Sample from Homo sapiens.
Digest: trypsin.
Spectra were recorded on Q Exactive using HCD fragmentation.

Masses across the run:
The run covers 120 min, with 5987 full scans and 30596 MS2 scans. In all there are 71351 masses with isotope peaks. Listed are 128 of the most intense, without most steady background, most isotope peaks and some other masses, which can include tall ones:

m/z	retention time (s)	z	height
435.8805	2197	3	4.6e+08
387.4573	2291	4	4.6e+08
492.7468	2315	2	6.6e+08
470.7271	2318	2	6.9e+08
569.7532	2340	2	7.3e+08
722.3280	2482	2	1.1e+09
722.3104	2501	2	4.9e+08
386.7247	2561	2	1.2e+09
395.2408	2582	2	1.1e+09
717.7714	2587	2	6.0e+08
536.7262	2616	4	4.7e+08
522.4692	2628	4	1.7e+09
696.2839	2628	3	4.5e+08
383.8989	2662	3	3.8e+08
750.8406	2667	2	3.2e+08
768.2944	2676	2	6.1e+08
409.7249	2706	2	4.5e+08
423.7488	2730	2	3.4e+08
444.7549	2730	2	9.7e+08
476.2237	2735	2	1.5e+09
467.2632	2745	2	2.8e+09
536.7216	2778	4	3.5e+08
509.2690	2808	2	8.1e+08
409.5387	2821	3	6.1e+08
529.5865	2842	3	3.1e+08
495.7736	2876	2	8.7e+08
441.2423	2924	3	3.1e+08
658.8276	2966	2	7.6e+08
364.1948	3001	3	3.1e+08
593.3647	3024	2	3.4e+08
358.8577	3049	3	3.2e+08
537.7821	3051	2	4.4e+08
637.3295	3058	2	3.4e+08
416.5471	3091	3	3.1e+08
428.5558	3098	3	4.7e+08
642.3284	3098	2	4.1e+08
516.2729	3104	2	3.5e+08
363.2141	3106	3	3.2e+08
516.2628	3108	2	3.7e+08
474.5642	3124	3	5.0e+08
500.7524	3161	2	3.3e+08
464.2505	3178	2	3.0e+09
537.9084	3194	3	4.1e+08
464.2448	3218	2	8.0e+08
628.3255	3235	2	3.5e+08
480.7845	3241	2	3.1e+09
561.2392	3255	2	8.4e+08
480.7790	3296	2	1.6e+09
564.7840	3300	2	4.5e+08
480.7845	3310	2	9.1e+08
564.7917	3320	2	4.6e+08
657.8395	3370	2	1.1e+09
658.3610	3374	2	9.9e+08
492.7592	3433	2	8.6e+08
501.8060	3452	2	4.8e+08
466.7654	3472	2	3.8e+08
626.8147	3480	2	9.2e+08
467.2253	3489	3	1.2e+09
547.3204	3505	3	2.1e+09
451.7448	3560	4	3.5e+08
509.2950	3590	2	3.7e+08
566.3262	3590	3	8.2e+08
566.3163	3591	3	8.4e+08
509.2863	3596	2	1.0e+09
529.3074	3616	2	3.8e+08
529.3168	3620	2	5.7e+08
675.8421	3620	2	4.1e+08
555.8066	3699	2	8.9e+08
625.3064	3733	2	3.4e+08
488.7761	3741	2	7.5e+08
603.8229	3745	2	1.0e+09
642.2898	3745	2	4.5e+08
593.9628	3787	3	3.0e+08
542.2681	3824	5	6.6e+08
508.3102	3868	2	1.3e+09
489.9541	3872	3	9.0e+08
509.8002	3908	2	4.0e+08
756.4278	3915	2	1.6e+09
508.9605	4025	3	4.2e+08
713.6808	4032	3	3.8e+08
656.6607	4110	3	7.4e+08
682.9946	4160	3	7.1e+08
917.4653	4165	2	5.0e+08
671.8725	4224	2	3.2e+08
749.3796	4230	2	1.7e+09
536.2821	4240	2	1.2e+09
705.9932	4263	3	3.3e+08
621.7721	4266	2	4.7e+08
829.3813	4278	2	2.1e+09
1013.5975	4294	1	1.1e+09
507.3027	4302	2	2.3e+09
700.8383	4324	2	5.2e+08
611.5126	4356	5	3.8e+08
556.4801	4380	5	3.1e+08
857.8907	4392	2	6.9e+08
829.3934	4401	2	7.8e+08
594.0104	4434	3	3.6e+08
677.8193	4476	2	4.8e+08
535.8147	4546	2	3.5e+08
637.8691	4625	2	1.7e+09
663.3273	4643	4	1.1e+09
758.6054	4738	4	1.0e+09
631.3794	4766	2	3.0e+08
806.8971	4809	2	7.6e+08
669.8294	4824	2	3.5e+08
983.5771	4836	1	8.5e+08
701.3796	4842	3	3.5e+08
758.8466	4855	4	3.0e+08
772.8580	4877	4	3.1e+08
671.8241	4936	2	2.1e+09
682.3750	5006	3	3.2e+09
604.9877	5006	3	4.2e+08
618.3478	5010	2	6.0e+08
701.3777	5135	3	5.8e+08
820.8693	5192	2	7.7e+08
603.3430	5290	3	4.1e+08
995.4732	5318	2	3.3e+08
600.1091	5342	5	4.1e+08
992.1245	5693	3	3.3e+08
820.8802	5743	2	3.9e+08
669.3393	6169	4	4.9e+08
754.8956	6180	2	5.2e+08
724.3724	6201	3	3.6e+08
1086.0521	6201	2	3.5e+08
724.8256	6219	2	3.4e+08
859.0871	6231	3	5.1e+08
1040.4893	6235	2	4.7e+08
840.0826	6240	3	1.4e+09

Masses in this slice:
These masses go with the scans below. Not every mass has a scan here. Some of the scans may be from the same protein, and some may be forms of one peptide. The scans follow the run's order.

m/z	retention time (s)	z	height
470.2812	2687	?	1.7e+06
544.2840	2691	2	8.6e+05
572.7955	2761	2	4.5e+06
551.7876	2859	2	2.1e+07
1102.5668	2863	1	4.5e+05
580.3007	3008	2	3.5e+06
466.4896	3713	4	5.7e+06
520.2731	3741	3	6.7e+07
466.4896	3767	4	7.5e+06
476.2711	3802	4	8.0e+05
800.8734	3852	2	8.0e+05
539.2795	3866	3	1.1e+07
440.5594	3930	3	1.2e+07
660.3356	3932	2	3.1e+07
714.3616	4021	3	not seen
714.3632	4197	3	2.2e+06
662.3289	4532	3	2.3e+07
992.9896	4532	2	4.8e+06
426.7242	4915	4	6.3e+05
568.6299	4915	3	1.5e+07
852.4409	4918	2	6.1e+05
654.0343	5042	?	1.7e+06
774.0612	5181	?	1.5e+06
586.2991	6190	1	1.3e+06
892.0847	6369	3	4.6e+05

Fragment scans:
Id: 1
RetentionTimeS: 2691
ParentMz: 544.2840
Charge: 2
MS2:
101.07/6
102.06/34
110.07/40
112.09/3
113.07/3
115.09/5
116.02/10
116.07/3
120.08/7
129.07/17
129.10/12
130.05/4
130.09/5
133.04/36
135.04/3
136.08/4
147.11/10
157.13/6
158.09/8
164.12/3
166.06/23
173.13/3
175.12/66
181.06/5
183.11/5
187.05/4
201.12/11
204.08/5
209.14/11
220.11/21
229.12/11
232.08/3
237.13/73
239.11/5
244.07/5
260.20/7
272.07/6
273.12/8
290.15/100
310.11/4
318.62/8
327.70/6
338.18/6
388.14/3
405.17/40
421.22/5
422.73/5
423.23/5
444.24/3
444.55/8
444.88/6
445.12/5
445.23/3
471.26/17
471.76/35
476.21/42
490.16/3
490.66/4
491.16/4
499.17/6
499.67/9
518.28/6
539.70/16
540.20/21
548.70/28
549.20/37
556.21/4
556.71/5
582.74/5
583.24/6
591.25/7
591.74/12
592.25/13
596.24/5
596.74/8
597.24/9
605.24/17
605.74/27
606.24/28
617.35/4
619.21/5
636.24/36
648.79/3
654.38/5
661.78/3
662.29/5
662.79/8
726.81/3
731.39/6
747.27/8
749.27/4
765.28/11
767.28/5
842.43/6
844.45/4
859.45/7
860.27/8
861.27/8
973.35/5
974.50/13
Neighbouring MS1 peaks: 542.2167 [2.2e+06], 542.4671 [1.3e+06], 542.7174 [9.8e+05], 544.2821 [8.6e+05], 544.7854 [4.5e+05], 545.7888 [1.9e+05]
Peak identities:
147.11,y(1)
260.20,y(2)
518.28,y(4)
617.35,y(5)
731.39,y(6)
859.45,y(7)
229.12,b(2)
129.10,y(1)-H2O
130.09,y(1)-NH3
842.43,y(7)-NH3
421.22,y(7)-H2O^2
201.12,a(2)
101.07,imm(Q)
102.06,imm(E)
Assignment: IDQNVEELK
Probability correct: 90%
Other candidates: -
From: Apolipoprotein A-IV (APOA4, P06727)

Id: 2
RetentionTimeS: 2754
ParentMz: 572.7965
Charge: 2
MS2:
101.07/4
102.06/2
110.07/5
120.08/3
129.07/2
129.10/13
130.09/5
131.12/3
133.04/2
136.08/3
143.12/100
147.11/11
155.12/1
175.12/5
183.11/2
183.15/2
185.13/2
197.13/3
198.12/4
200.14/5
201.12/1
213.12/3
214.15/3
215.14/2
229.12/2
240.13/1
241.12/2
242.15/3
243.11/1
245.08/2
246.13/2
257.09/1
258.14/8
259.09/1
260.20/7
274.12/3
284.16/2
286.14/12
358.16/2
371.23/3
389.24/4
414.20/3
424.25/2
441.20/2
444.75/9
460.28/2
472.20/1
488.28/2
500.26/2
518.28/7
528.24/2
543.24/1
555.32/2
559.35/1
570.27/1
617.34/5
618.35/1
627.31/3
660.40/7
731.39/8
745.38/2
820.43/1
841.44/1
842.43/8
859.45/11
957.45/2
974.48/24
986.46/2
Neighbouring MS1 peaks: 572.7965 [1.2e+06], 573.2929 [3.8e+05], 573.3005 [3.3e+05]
Compared with scan 1, this peptide measures about 57.03 Da heavier. The peaks in common include that scan's y(1), y(2), y(4), y(6) and y(7). Shifted by that mass: scan 1's b(2) to 286.14.
Peak identities:
147.11,y(1)
260.20,y(2)
389.24,y(3)
518.28,y(4)
731.39,y(6)
859.45,y(7)
974.48,y(8)
286.14,b(2)
414.20,b(3)
528.24,b(4)
627.31,b(5)
129.10,y(1)-H2O
130.09,y(1)-NH3
371.23,y(3)-H2O
841.44,y(7)-H2O
842.43,y(7)-NH3
957.45,y(8)-NH3
143.12,a(1)
258.14,a(2)
201.12,int VE-CO
229.12,int VE
243.11,int QN
259.09,int EE
358.16,int VEE
101.07,imm(Q)
102.06,imm(E)
Assignment: [Carbamidomethyl]-IDQNVEELK
Probability correct: 85%
Other candidates: -
From: Apolipoprotein A-IV (APOA4, P06727)

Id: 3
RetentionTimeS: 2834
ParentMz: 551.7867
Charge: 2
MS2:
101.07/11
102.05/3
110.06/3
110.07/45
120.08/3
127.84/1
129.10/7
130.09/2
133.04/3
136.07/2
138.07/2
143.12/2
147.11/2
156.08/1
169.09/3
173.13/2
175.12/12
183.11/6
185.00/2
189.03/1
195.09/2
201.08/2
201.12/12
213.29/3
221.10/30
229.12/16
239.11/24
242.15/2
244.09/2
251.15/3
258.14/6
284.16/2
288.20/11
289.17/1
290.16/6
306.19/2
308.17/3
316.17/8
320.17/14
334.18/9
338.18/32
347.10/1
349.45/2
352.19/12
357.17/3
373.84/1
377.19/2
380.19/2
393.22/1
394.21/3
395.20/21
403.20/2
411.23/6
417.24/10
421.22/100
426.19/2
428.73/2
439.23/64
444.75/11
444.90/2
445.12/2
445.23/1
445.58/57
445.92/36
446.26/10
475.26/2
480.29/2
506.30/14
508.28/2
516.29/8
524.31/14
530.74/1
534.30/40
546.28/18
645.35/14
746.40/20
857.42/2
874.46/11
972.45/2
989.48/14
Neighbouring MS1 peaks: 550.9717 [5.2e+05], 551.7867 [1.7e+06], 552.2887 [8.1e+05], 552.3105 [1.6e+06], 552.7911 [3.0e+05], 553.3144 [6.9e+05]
Peak identities:
175.12,y(1)
288.20,y(2)
417.24,y(3)
546.28,y(4)
645.35,y(5)
746.40,y(6)
874.46,y(7)
989.48,y(8)
229.12,b(2)
357.17,b(3)
857.42,y(7)-NH3
428.73,y(7)-H2O^2
972.45,y(8)-NH3
201.12,a(2)
101.07,imm(Q)
102.05,imm(E)
Assignment: IDQTVEELR
Probability correct: 90%
Other candidates: -
From: Apolipoprotein A-IV (APOA4, P06727)

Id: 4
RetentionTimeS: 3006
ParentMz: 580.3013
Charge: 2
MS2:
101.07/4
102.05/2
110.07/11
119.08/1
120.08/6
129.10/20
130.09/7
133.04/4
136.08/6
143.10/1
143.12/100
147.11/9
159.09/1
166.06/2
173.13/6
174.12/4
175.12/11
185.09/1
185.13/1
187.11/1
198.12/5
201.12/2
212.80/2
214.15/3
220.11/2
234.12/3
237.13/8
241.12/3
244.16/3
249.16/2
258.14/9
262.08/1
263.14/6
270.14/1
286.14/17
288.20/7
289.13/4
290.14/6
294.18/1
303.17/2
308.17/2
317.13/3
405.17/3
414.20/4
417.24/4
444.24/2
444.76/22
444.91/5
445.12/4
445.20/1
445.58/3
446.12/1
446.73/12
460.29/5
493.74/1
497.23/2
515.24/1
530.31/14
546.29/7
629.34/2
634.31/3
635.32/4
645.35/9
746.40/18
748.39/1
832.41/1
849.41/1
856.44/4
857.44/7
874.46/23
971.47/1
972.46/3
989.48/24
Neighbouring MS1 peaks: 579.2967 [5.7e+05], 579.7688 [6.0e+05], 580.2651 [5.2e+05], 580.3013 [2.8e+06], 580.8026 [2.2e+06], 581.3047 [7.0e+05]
Relative to scan 3, this peptide measures about 57.03 Da heavier. The peaks in common include that scan's y(1), y(2), y(3), y(4), y(5), y(6), y(7) and y(8). Shifted by that mass: scan 3's b(2) to 286.14, b(3) to 414.20.
Peak identities:
175.12,y(1)
288.20,y(2)
417.24,y(3)
546.29,y(4)
645.35,y(5)
746.40,y(6)
874.46,y(7)
989.48,y(8)
286.14,b(2)
414.20,b(3)
515.24,b(4)
856.44,y(7)-H2O
857.44,y(7)-NH3
971.47,y(8)-H2O
972.46,y(8)-NH3
497.23,b(4)-H2O
143.12,a(1)
258.14,a(2)
173.13,int TV-CO
201.12,int TV
101.07,imm(Q)
102.05,imm(E)
Assignment: [Carbamidomethyl]-IDQTVEELR
Probability correct: 75%
Other candidates: -
From: Apolipoprotein A-IV (APOA4, P06727), if the peptide is right

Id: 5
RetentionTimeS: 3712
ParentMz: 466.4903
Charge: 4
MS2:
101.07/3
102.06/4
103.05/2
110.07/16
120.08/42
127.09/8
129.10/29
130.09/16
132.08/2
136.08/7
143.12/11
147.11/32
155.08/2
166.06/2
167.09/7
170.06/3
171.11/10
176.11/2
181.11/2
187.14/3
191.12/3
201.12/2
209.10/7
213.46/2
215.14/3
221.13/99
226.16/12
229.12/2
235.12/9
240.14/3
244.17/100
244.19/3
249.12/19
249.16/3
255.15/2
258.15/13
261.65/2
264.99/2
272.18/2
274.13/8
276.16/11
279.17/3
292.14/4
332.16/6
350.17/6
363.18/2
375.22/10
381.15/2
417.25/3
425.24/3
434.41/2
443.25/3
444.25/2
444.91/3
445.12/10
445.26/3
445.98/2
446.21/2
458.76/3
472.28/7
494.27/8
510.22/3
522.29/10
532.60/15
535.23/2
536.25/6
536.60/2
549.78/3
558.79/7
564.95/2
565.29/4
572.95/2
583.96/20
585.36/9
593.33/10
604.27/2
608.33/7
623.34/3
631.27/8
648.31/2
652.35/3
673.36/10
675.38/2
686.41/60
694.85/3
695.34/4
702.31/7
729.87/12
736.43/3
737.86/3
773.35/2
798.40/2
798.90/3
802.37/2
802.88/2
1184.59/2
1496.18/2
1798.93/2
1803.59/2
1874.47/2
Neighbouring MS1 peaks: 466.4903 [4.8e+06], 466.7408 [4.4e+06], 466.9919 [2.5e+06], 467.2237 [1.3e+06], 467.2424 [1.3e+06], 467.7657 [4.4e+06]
Peak identities:
147.11,y(1)
276.16,y(2)
623.34,y(5)
736.43,y(6)
494.27,y(8)^2
558.79,y(9)^2
608.33,y(10)^2
729.87,y(13)^2
798.40,y(14)^2
532.60,y(14)^3
564.95,y(15)^3
583.96,y(16)^3
171.11,b(2)
648.31,b(7)
737.86,b(14)^2
572.95,b(16)^3
129.10,y(1)-H2O
130.09,y(1)-NH3
258.15,y(2)-H2O
549.78,y(9)-H2O^2
143.12,a(2)
292.14,int GPH
363.18,int GPHA
102.06,imm(E)
110.07,imm(H)
120.08,imm(F)
798.90,y(14)^2 isotope
Assignment: LGPHAGDVEGH[Carbamidomethyl]LSFLEK
Probability correct: 70%
Other candidates: -
From: Apolipoprotein A-IV (APOA4, P06727), if the peptide is right

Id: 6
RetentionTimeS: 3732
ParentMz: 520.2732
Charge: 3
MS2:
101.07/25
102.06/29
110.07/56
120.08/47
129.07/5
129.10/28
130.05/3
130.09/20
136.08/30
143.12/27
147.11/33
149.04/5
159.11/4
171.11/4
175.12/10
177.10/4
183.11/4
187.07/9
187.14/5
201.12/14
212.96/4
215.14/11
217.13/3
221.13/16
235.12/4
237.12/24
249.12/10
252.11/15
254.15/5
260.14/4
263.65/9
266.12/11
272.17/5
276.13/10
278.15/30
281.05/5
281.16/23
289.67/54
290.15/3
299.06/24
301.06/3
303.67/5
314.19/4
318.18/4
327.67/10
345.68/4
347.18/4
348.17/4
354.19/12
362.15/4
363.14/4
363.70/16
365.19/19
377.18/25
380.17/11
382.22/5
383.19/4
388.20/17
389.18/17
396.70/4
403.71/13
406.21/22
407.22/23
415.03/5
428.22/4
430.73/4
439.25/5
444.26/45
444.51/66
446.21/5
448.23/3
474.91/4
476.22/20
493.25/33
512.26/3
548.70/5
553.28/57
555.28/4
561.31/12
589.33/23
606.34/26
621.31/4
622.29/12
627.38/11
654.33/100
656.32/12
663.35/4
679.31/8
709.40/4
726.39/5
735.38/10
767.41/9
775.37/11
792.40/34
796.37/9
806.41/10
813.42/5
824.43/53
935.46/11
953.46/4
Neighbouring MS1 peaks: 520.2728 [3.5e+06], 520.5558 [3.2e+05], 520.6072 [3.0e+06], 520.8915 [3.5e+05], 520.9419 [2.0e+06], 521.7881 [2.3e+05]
Peak identities:
147.11,y(1)
278.15,y(2)
406.21,y(3)
553.28,y(4)
654.33,y(5)
327.67,y(5)^2
767.41,y(6)
824.43,y(7)
365.19,b(3)
493.25,b(4)
606.34,b(5)
303.67,b(5)^2
735.38,b(6)
792.40,b(7)
396.70,b(7)^2
129.10,y(1)-H2O
130.09,y(1)-NH3
260.14,y(2)-H2O
389.18,y(3)-NH3
403.71,y(7)-H2O^2
935.46,y(8)-H2O
347.18,b(3)-H2O
348.17,b(3)-NH3
476.22,b(4)-NH3
775.37,b(7)-NH3
143.12,int GL-CO
171.11,int GL
187.07,int EG
187.14,int LT-CO
215.14,int LT
221.13,int TF-CO
249.12,int TF
252.11,int NH
266.12,int HQ
276.13,int FQ
377.18,int TFQ
380.17,int NHQ
101.07,imm(Q)
102.06,imm(E)
110.07,imm(H)
120.08,imm(F)
Assignment: LNHQLEGLTFQMK
Probability correct: 99%
Other candidates: -
From: Apolipoprotein A-IV (APOA4, P06727)

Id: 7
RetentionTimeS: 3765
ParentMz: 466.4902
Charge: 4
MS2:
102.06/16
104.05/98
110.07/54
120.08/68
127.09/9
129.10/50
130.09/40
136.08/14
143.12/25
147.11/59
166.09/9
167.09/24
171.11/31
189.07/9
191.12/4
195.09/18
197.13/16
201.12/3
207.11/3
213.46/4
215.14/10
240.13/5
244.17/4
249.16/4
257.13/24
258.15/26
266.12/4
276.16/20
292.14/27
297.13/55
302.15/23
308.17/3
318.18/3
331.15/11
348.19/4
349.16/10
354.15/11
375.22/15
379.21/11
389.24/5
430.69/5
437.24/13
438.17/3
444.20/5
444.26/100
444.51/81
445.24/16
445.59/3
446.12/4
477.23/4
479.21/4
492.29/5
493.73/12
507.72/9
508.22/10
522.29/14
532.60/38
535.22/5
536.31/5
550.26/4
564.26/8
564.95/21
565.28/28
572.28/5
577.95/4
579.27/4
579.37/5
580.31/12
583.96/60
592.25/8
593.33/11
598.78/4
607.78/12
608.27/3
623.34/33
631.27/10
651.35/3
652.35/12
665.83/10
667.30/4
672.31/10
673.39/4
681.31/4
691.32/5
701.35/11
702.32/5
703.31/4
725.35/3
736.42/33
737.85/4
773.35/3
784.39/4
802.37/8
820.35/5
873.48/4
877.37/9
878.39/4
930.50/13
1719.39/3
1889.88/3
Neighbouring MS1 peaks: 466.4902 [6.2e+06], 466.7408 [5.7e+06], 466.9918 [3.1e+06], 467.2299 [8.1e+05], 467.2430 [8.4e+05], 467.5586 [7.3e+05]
Peak identities: no assignments
Assignment: no reliable match

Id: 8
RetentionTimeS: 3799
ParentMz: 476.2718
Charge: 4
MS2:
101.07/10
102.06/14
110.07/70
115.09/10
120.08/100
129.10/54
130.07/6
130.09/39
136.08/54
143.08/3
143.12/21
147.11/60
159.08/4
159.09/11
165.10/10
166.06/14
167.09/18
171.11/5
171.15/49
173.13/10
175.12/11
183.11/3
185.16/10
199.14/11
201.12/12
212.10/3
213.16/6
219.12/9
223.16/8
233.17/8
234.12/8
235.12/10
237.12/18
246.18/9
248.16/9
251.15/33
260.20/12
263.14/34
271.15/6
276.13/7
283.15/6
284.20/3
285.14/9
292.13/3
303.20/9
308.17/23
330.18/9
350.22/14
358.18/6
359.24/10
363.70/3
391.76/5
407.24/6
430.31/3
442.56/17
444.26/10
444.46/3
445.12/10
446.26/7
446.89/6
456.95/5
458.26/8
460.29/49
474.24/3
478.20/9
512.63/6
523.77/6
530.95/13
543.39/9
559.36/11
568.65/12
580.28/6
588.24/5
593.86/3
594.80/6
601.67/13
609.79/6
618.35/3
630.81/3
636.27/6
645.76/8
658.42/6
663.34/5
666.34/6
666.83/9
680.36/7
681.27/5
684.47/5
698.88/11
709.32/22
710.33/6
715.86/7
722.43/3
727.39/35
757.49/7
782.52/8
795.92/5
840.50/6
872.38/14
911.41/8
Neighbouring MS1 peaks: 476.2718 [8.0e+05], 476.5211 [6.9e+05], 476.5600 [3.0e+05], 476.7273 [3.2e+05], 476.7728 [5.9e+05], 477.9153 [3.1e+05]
Peak identities:
147.11,y(1)
260.20,y(2)
430.31,y(4)
543.39,y(5)
658.42,y(6)
757.49,y(7)
727.39,y(12)^2
795.92,y(13)^2
530.95,y(13)^3
568.65,y(14)^3
601.67,y(15)^3
199.14,b(2)
680.36,b(11)^2
129.10,y(1)-H2O
130.09,y(1)-NH3
171.15,a(2)
284.20,int IGL
350.22,int VLH
101.07,imm(Q)
110.07,imm(H)
136.08,imm(Y)
Assignment: VVLHPNYH[Carbamidomethyl]QVDIGLIK
Probability correct: 55%
Other candidates: VVLH[Carbamidomethyl]PNYHQVDIGLIK [15%]
These differ only in where the modification sits.
From: Haptoglobin-related protein (HPR, P00739), if the peptide is right

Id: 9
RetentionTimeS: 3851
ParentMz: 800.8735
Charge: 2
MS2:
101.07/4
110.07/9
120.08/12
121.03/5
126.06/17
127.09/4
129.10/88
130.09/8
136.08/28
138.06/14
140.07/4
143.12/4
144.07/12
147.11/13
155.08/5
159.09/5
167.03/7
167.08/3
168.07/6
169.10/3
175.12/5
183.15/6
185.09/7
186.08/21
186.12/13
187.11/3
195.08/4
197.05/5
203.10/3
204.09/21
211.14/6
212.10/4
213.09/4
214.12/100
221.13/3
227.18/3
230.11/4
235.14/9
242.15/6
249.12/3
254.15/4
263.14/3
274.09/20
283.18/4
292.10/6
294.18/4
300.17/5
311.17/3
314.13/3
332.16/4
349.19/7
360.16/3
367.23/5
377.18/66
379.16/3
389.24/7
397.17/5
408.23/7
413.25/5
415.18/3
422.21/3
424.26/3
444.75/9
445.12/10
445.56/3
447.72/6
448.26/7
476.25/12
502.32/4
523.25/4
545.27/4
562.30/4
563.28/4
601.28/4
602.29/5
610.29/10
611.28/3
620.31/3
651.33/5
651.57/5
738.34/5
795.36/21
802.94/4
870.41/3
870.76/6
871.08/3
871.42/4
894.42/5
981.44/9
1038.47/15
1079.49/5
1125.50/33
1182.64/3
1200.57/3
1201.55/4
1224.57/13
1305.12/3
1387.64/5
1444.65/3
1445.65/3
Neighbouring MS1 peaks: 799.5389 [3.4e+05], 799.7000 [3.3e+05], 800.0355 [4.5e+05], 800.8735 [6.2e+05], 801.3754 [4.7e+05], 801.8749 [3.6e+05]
Peak identities:
147.11,y(1)
294.18,y(2)
408.23,y(3)
523.25,y(4)
610.29,y(5)
738.34,y(6)
795.36,y(7)
981.44,y(8)
1038.47,y(9)
1125.50,y(10)
1224.57,y(11)
1387.64,y(12)
1444.65,y(13)
214.12,b(2)
377.18,b(3)
476.25,b(4)
563.28,b(5)
620.31,b(6)
130.09,y(1)-NH3
545.27,b(5)-H2O
602.29,b(6)-H2O
129.10,a(1)
186.12,a(2)
349.19,a(3)
169.10,int VS-H2O
187.11,int VS
235.14,int YV-CO
263.14,int YV
101.07,imm(Q)
120.08,imm(F)
136.08,imm(Y)
159.09,imm(W)
1445.65,y(13) isotope
Assignment: [Carbamidomethyl]-VGYVSGWGQSDNFK
Probability correct: 90%
Other candidates: -
From: Haptoglobin-related protein (HPR, P00739)

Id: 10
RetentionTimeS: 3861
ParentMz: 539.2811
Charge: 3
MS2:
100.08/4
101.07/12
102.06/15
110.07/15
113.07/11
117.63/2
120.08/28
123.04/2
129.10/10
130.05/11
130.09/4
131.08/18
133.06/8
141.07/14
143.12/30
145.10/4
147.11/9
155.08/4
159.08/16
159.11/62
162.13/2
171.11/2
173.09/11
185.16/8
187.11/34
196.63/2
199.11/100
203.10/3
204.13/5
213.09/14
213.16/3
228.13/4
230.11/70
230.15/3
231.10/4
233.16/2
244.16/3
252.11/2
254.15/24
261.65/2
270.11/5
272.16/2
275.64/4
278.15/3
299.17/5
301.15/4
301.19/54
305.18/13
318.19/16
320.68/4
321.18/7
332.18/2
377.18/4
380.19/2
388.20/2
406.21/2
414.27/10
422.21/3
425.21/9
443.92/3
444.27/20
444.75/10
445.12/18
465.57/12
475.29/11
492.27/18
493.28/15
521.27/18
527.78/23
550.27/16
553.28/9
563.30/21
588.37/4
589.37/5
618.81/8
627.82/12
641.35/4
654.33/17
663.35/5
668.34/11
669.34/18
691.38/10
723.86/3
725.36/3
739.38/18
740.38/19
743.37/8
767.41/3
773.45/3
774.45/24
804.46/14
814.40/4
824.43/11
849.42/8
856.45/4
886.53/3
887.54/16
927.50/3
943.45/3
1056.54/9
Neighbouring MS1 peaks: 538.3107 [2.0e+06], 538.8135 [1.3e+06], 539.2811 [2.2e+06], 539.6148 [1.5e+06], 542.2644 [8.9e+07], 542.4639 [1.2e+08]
Peak identities:
147.11,y(1)
278.15,y(2)
553.28,y(4)
654.33,y(5)
767.41,y(6)
824.43,y(7)
171.11,b(1)
422.21,b(3)
550.27,b(4)
275.64,b(4)^2
663.35,b(5)
332.18,b(5)^2
849.42,b(7)
425.21,b(7)^2
129.10,y(1)-H2O
130.09,y(1)-NH3
388.20,y(3)-H2O
143.12,a(1)
101.07,imm(Q)
102.06,imm(E)
110.07,imm(H)
120.08,imm(F)
Assignment: [Carbamidomethyl]-LNHQLEGLTFQMK
Probability correct: 35%
Other candidates: LNH[Carbamidomethyl]QLEGLTFQMK [35%]
These differ only in where the modification sits.
From: Apolipoprotein A-IV (APOA4, P06727), if the peptide is right

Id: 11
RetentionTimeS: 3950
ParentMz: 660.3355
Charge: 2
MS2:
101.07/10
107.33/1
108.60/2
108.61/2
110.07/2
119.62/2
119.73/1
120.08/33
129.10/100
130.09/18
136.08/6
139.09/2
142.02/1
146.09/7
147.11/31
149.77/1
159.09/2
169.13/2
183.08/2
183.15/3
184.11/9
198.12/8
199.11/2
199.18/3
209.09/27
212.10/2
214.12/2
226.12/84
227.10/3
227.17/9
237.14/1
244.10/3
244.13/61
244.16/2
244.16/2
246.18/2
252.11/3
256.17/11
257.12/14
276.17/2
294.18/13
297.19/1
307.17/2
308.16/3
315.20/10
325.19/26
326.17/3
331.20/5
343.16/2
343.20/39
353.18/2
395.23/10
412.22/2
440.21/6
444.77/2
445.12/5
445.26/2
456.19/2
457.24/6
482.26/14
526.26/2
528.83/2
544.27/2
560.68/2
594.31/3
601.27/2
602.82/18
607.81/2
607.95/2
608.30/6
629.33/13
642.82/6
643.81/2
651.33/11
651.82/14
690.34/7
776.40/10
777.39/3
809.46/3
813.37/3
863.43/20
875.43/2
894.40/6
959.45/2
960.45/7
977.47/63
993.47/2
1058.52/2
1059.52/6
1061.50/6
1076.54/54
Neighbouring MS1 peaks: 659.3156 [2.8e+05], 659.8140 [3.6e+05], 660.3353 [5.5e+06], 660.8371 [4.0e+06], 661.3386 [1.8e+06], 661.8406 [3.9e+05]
Peak identities:
147.11,y(1)
294.18,y(2)
395.23,y(3)
482.26,y(4)
629.33,y(5)
776.40,y(6)
863.43,y(7)
977.47,y(8)
1076.54,y(9)
602.82,y(10)^2
244.13,b(2)
343.20,b(3)
457.24,b(4)
544.27,b(5)
129.10,y(1)-H2O
130.09,y(1)-NH3
276.17,y(2)-H2O
959.45,y(8)-H2O
1058.52,y(9)-H2O
1059.52,y(9)-NH3
594.31,y(10)-NH3^2
226.12,b(2)-H2O
227.10,b(2)-NH3
325.19,b(3)-H2O
326.17,b(3)-NH3
440.21,b(4)-NH3
526.26,b(5)-H2O
315.20,a(3)
651.33,prec-H2O^2
651.82,prec-NH3^2
214.12,int VN
120.08,imm(F)
Assignment: DKVNSFFSTFK
Probability correct: 99%
Other candidates: -
From: Apolipoprotein A-IV (APOA4, P06727)

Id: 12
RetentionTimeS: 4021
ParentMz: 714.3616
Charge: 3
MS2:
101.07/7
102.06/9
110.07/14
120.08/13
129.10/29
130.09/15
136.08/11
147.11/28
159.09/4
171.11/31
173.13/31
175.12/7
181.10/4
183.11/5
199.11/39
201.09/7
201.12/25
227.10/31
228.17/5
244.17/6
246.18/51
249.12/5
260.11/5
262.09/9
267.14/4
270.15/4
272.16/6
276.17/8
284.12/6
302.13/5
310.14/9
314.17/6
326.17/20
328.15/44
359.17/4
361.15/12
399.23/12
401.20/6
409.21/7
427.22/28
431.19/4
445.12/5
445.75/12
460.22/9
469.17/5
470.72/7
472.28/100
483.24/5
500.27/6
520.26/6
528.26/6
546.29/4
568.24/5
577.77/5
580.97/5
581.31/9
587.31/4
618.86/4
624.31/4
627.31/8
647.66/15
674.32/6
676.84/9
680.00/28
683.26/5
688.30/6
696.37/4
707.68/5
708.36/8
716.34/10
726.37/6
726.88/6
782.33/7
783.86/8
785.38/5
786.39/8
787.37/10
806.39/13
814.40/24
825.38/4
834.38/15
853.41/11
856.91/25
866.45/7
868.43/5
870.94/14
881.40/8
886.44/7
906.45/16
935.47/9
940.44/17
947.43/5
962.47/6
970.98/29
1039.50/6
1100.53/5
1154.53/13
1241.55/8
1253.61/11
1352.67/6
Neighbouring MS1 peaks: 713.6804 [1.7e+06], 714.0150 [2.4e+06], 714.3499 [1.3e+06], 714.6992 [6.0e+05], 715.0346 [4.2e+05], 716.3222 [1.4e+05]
Peak identities:
175.12,y(1)
546.29,y(8)^2
814.40,y(13)^2
870.94,y(14)^2
935.47,y(15)^2
970.98,y(16)^2
647.66,y(16)^3
201.12,b(2)
272.16,b(3)
401.20,b(4)
962.47,y(16)-NH3^2
183.11,b(2)-H2O
173.13,a(2)
244.17,a(3)
708.36,prec-H2O^3
110.07,imm(H)
120.08,imm(F)
Assignment: SLAELGGH[Carbamidomethyl]LDQQVEEFRR
Probability correct: 35%
Other candidates: -
From: Apolipoprotein A-IV (APOA4, P06727), if the peptide is right

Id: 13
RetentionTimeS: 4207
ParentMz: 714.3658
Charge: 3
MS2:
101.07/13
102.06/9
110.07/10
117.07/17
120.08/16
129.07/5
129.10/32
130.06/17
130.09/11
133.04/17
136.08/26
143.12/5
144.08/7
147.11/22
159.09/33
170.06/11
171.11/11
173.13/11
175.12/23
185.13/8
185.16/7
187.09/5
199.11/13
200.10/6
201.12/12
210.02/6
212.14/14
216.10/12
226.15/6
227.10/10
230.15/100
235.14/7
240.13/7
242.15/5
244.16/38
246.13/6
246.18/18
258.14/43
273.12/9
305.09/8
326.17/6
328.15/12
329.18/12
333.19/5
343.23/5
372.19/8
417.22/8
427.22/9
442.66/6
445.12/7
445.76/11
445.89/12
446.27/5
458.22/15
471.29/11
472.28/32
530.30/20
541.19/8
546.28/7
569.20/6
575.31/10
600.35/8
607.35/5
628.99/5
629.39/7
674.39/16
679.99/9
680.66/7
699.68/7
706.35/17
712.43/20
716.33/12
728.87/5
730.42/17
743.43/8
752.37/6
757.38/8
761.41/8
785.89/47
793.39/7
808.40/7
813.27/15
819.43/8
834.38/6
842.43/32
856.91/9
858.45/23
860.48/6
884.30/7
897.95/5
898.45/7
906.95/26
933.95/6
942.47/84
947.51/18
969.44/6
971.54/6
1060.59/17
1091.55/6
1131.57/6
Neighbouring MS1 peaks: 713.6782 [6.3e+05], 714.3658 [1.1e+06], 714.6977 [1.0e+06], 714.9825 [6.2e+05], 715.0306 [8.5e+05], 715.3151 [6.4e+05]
Peak identities:
175.12,y(1)
1091.55,y(8)
546.28,y(8)^2
728.87,y(11)^2
757.38,y(12)^2
785.89,y(13)^2
842.43,y(14)^2
906.95,y(15)^2
942.47,y(16)^2
258.14,b(2)
329.18,b(3)
458.22,b(4)
897.95,y(15)-H2O^2
898.45,y(15)-NH3^2
933.95,y(16)-NH3^2
240.13,b(2)-H2O
117.07,a(1)
230.15,a(2)
101.07,imm(Q)
102.06,imm(E)
110.07,imm(H)
120.08,imm(F)
Assignment: [Carbamidomethyl]-SLAELGGHLDQQVEEFRR
Probability correct: 35%
Other candidates: -
From: Apolipoprotein A-IV (APOA4, P06727), if the peptide is right

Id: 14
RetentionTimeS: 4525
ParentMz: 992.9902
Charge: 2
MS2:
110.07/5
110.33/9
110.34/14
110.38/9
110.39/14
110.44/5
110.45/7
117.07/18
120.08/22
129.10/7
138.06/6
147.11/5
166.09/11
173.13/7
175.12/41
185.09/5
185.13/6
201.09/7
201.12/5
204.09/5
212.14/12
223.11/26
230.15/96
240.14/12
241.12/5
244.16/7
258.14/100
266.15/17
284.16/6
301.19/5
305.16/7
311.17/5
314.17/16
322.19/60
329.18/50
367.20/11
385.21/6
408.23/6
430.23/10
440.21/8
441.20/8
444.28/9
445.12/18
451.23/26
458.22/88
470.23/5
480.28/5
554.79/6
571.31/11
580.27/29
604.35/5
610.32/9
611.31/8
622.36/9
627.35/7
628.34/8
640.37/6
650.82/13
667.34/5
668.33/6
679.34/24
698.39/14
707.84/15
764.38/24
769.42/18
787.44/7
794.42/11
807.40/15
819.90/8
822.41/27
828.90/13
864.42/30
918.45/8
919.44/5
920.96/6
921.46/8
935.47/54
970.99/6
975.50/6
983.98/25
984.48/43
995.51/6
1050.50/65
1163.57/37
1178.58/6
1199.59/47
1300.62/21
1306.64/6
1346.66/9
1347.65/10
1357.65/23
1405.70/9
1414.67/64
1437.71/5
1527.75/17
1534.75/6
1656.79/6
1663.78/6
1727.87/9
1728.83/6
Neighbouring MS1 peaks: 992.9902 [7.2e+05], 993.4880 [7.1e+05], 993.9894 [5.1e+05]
Peak identities:
175.12,y(1)
322.19,y(2)
451.23,y(3)
580.27,y(4)
679.34,y(5)
807.40,y(6)
935.47,y(7)
1163.57,y(9)
1300.62,y(10)
650.82,y(10)^2
1357.65,y(11)
1414.67,y(12)
707.84,y(12)^2
1527.75,y(13)
764.38,y(13)^2
1656.79,y(14)
828.90,y(14)^2
864.42,y(15)^2
920.96,y(16)^2
258.14,b(2)
329.18,b(3)
458.22,b(4)
571.31,b(5)
822.41,b(8)
1178.58,b(11)
1306.64,b(12)
1405.70,b(13)
1534.75,b(14)
1663.78,b(15)
305.16,y(2)-NH3
819.90,y(14)-H2O^2
240.14,b(2)-H2O
311.17,b(3)-H2O
440.21,b(4)-H2O
610.32,b(6)-H2O
667.34,b(7)-H2O
117.07,a(1)
230.15,a(2)
301.19,a(3)
430.23,a(4)
794.42,a(8)
983.98,prec-H2O^2
984.48,prec-NH3^2
185.13,int LA
201.09,int AE
314.17,int LAE
110.07,imm(H)
120.08,imm(F)
921.46,y(16)^2 isotope
Assignment: [Carbamidomethyl]-SLAELGGHLDQQVEEFR
Probability correct: 85%
Other candidates: -
From: Apolipoprotein A-IV (APOA4, P06727)

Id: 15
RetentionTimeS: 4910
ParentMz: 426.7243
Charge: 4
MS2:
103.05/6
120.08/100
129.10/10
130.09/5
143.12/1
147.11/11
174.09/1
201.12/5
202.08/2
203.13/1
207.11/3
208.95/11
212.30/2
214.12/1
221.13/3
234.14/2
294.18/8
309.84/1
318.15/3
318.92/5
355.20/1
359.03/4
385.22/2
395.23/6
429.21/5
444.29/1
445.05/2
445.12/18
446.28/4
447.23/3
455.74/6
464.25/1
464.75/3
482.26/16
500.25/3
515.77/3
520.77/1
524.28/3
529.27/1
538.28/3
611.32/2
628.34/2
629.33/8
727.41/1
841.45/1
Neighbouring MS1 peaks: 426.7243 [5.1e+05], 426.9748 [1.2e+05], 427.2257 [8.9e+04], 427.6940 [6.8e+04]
Compared with scan 11, this peptide measures about 384.21 Da heavier. The peaks in common include scan 11's y(1), y(2), y(3), y(4) and y(5). Shifted by that mass: scan 11's b(2) to 628.34 (b(5) here), b(3) to 727.41 (b(6) here), b(4) to 841.45 (b(7) here).
Peak identities:
147.11,y(1)
294.18,y(2)
395.23,y(3)
482.26,y(4)
629.33,y(5)
385.22,b(3)
500.25,b(4)
628.34,b(5)
727.41,b(6)
841.45,b(7)
464.75,b(8)^2
538.28,b(9)^2
129.10,y(1)-H2O
130.09,y(1)-NH3
464.25,y(4)-H2O
611.32,b(5)-NH3
355.20,b(6)-H2O^2
455.74,b(8)-H2O^2
529.27,b(9)-H2O^2
201.12,a(2)
174.09,int NS-CO
202.08,int NS
214.12,int VN
120.08,imm(F)
Assignment: DLRDKVNSFFSTFK
Probability correct: 99%
Other candidates: -
From: Apolipoprotein A-IV (APOA4, P06727)

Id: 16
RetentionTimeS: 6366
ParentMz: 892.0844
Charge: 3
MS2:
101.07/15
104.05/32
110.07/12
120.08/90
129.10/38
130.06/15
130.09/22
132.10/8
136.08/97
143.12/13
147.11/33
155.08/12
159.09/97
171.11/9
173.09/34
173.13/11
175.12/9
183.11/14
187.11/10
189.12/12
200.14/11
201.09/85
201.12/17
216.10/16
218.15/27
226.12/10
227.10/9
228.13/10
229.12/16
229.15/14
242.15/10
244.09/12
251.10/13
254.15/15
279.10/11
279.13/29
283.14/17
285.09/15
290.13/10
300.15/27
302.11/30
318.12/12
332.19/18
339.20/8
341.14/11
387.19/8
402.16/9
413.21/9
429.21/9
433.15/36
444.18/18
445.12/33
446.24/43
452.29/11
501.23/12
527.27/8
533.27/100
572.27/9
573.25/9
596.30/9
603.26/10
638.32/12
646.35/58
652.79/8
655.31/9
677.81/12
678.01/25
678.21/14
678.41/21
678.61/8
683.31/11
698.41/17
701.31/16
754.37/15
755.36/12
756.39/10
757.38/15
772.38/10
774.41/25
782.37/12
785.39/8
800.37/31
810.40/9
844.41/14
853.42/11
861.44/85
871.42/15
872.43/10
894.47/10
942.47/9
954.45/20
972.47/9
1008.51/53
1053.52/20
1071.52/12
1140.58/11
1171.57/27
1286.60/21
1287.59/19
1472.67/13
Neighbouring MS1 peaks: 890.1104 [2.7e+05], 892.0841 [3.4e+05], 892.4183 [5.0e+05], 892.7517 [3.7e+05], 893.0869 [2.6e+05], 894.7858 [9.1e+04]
Peak identities:
147.11,y(1)
218.15,y(2)
332.19,y(3)
446.24,y(4)
533.27,y(5)
646.35,y(6)
774.41,y(7)
861.44,y(8)
1008.51,y(9)
1171.57,y(10)
1286.60,y(11)
1472.67,y(12)
201.09,b(2)
300.15,b(3)
387.19,b(4)
573.25,b(6)
701.31,b(7)
800.37,b(8)
871.42,b(9)
972.47,b(10)
1071.52,b(11)
129.10,y(1)-H2O
130.09,y(1)-NH3
200.14,y(2)-H2O
201.12,y(2)-NH3
429.21,y(4)-NH3
756.39,y(7)-H2O
757.38,y(7)-NH3
844.41,y(8)-NH3
683.31,b(7)-H2O
782.37,b(8)-H2O
954.45,b(10)-H2O
1053.52,b(11)-H2O
173.09,a(2)
143.12,int VA-CO
171.11,int VA
187.11,int VS
216.10,int SQ
228.13,int QV
229.12,int EV
242.15,int QL
244.09,int DQ
251.10,int DY-CO
279.10,int DY
290.13,int MW-CO
302.11,int WD
318.12,int MW
402.16,int SADQ
433.15,int MWD
101.07,imm(Q)
104.05,imm(M)
120.08,imm(F)
136.08,imm(Y)
159.09,imm(W)
Assignment: AEVSADQVATVMWDYFSQLSNNAK
Probability correct: 99%
Other candidates: -
From: Apolipoprotein A-IV (APOA4, P06727)

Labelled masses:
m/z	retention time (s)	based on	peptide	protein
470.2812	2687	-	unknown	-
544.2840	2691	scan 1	IDQNVEELK	APOA4
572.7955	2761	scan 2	[Carbamidomethyl]-IDQNVEELK	APOA4
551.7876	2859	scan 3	IDQTVEELR	APOA4
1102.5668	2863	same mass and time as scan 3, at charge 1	IDQTVEELR	APOA4
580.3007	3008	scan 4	[Carbamidomethyl]-IDQTVEELR (uncertain)	APOA4, if the peptide is right
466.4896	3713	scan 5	LGPHAGDVEGH[Carbamidomethyl]LSFLEK (uncertain)	APOA4, if the peptide is right
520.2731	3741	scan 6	LNHQLEGLTFQMK	APOA4
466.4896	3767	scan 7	unknown	-
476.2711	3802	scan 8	VVLHPNYH[Carbamidomethyl]QVDIGLIK (uncertain)	HPR, if the peptide is right
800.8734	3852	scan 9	[Carbamidomethyl]-VGYVSGWGQSDNFK	HPR
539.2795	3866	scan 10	[Carbamidomethyl]-LNHQLEGLTFQMK (only a guess)	APOA4, if the peptide is right
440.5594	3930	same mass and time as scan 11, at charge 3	DKVNSFFSTFK	APOA4
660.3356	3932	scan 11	DKVNSFFSTFK	APOA4
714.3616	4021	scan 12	SLAELGGH[Carbamidomethyl]LDQQVEEFRR (only a guess)	APOA4, if the peptide is right
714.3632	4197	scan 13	[Carbamidomethyl]-SLAELGGHLDQQVEEFRR (only a guess)	APOA4, if the peptide is right
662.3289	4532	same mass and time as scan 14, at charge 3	[Carbamidomethyl]-SLAELGGHLDQQVEEFR	APOA4
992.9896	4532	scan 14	[Carbamidomethyl]-SLAELGGHLDQQVEEFR	APOA4
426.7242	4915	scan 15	DLRDKVNSFFSTFK	APOA4
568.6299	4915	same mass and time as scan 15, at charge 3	DLRDKVNSFFSTFK	APOA4
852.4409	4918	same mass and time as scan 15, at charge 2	DLRDKVNSFFSTFK	APOA4
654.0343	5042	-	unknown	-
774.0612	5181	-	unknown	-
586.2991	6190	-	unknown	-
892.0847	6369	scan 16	AEVSADQVATVMWDYFSQLSNNAK	APOA4

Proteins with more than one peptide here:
- Scans 1, 2, 3, 6, 11, 14, 15 and 16: 7 peptides of Apolipoprotein A-IV (APOA4, P06727). These scans cover residues 20-43, 190-198, 212-220, 234-246, 288-304 and 346-359 of its 396 residues. Scans 4, 5, 10, 12 and 13 may belong here too.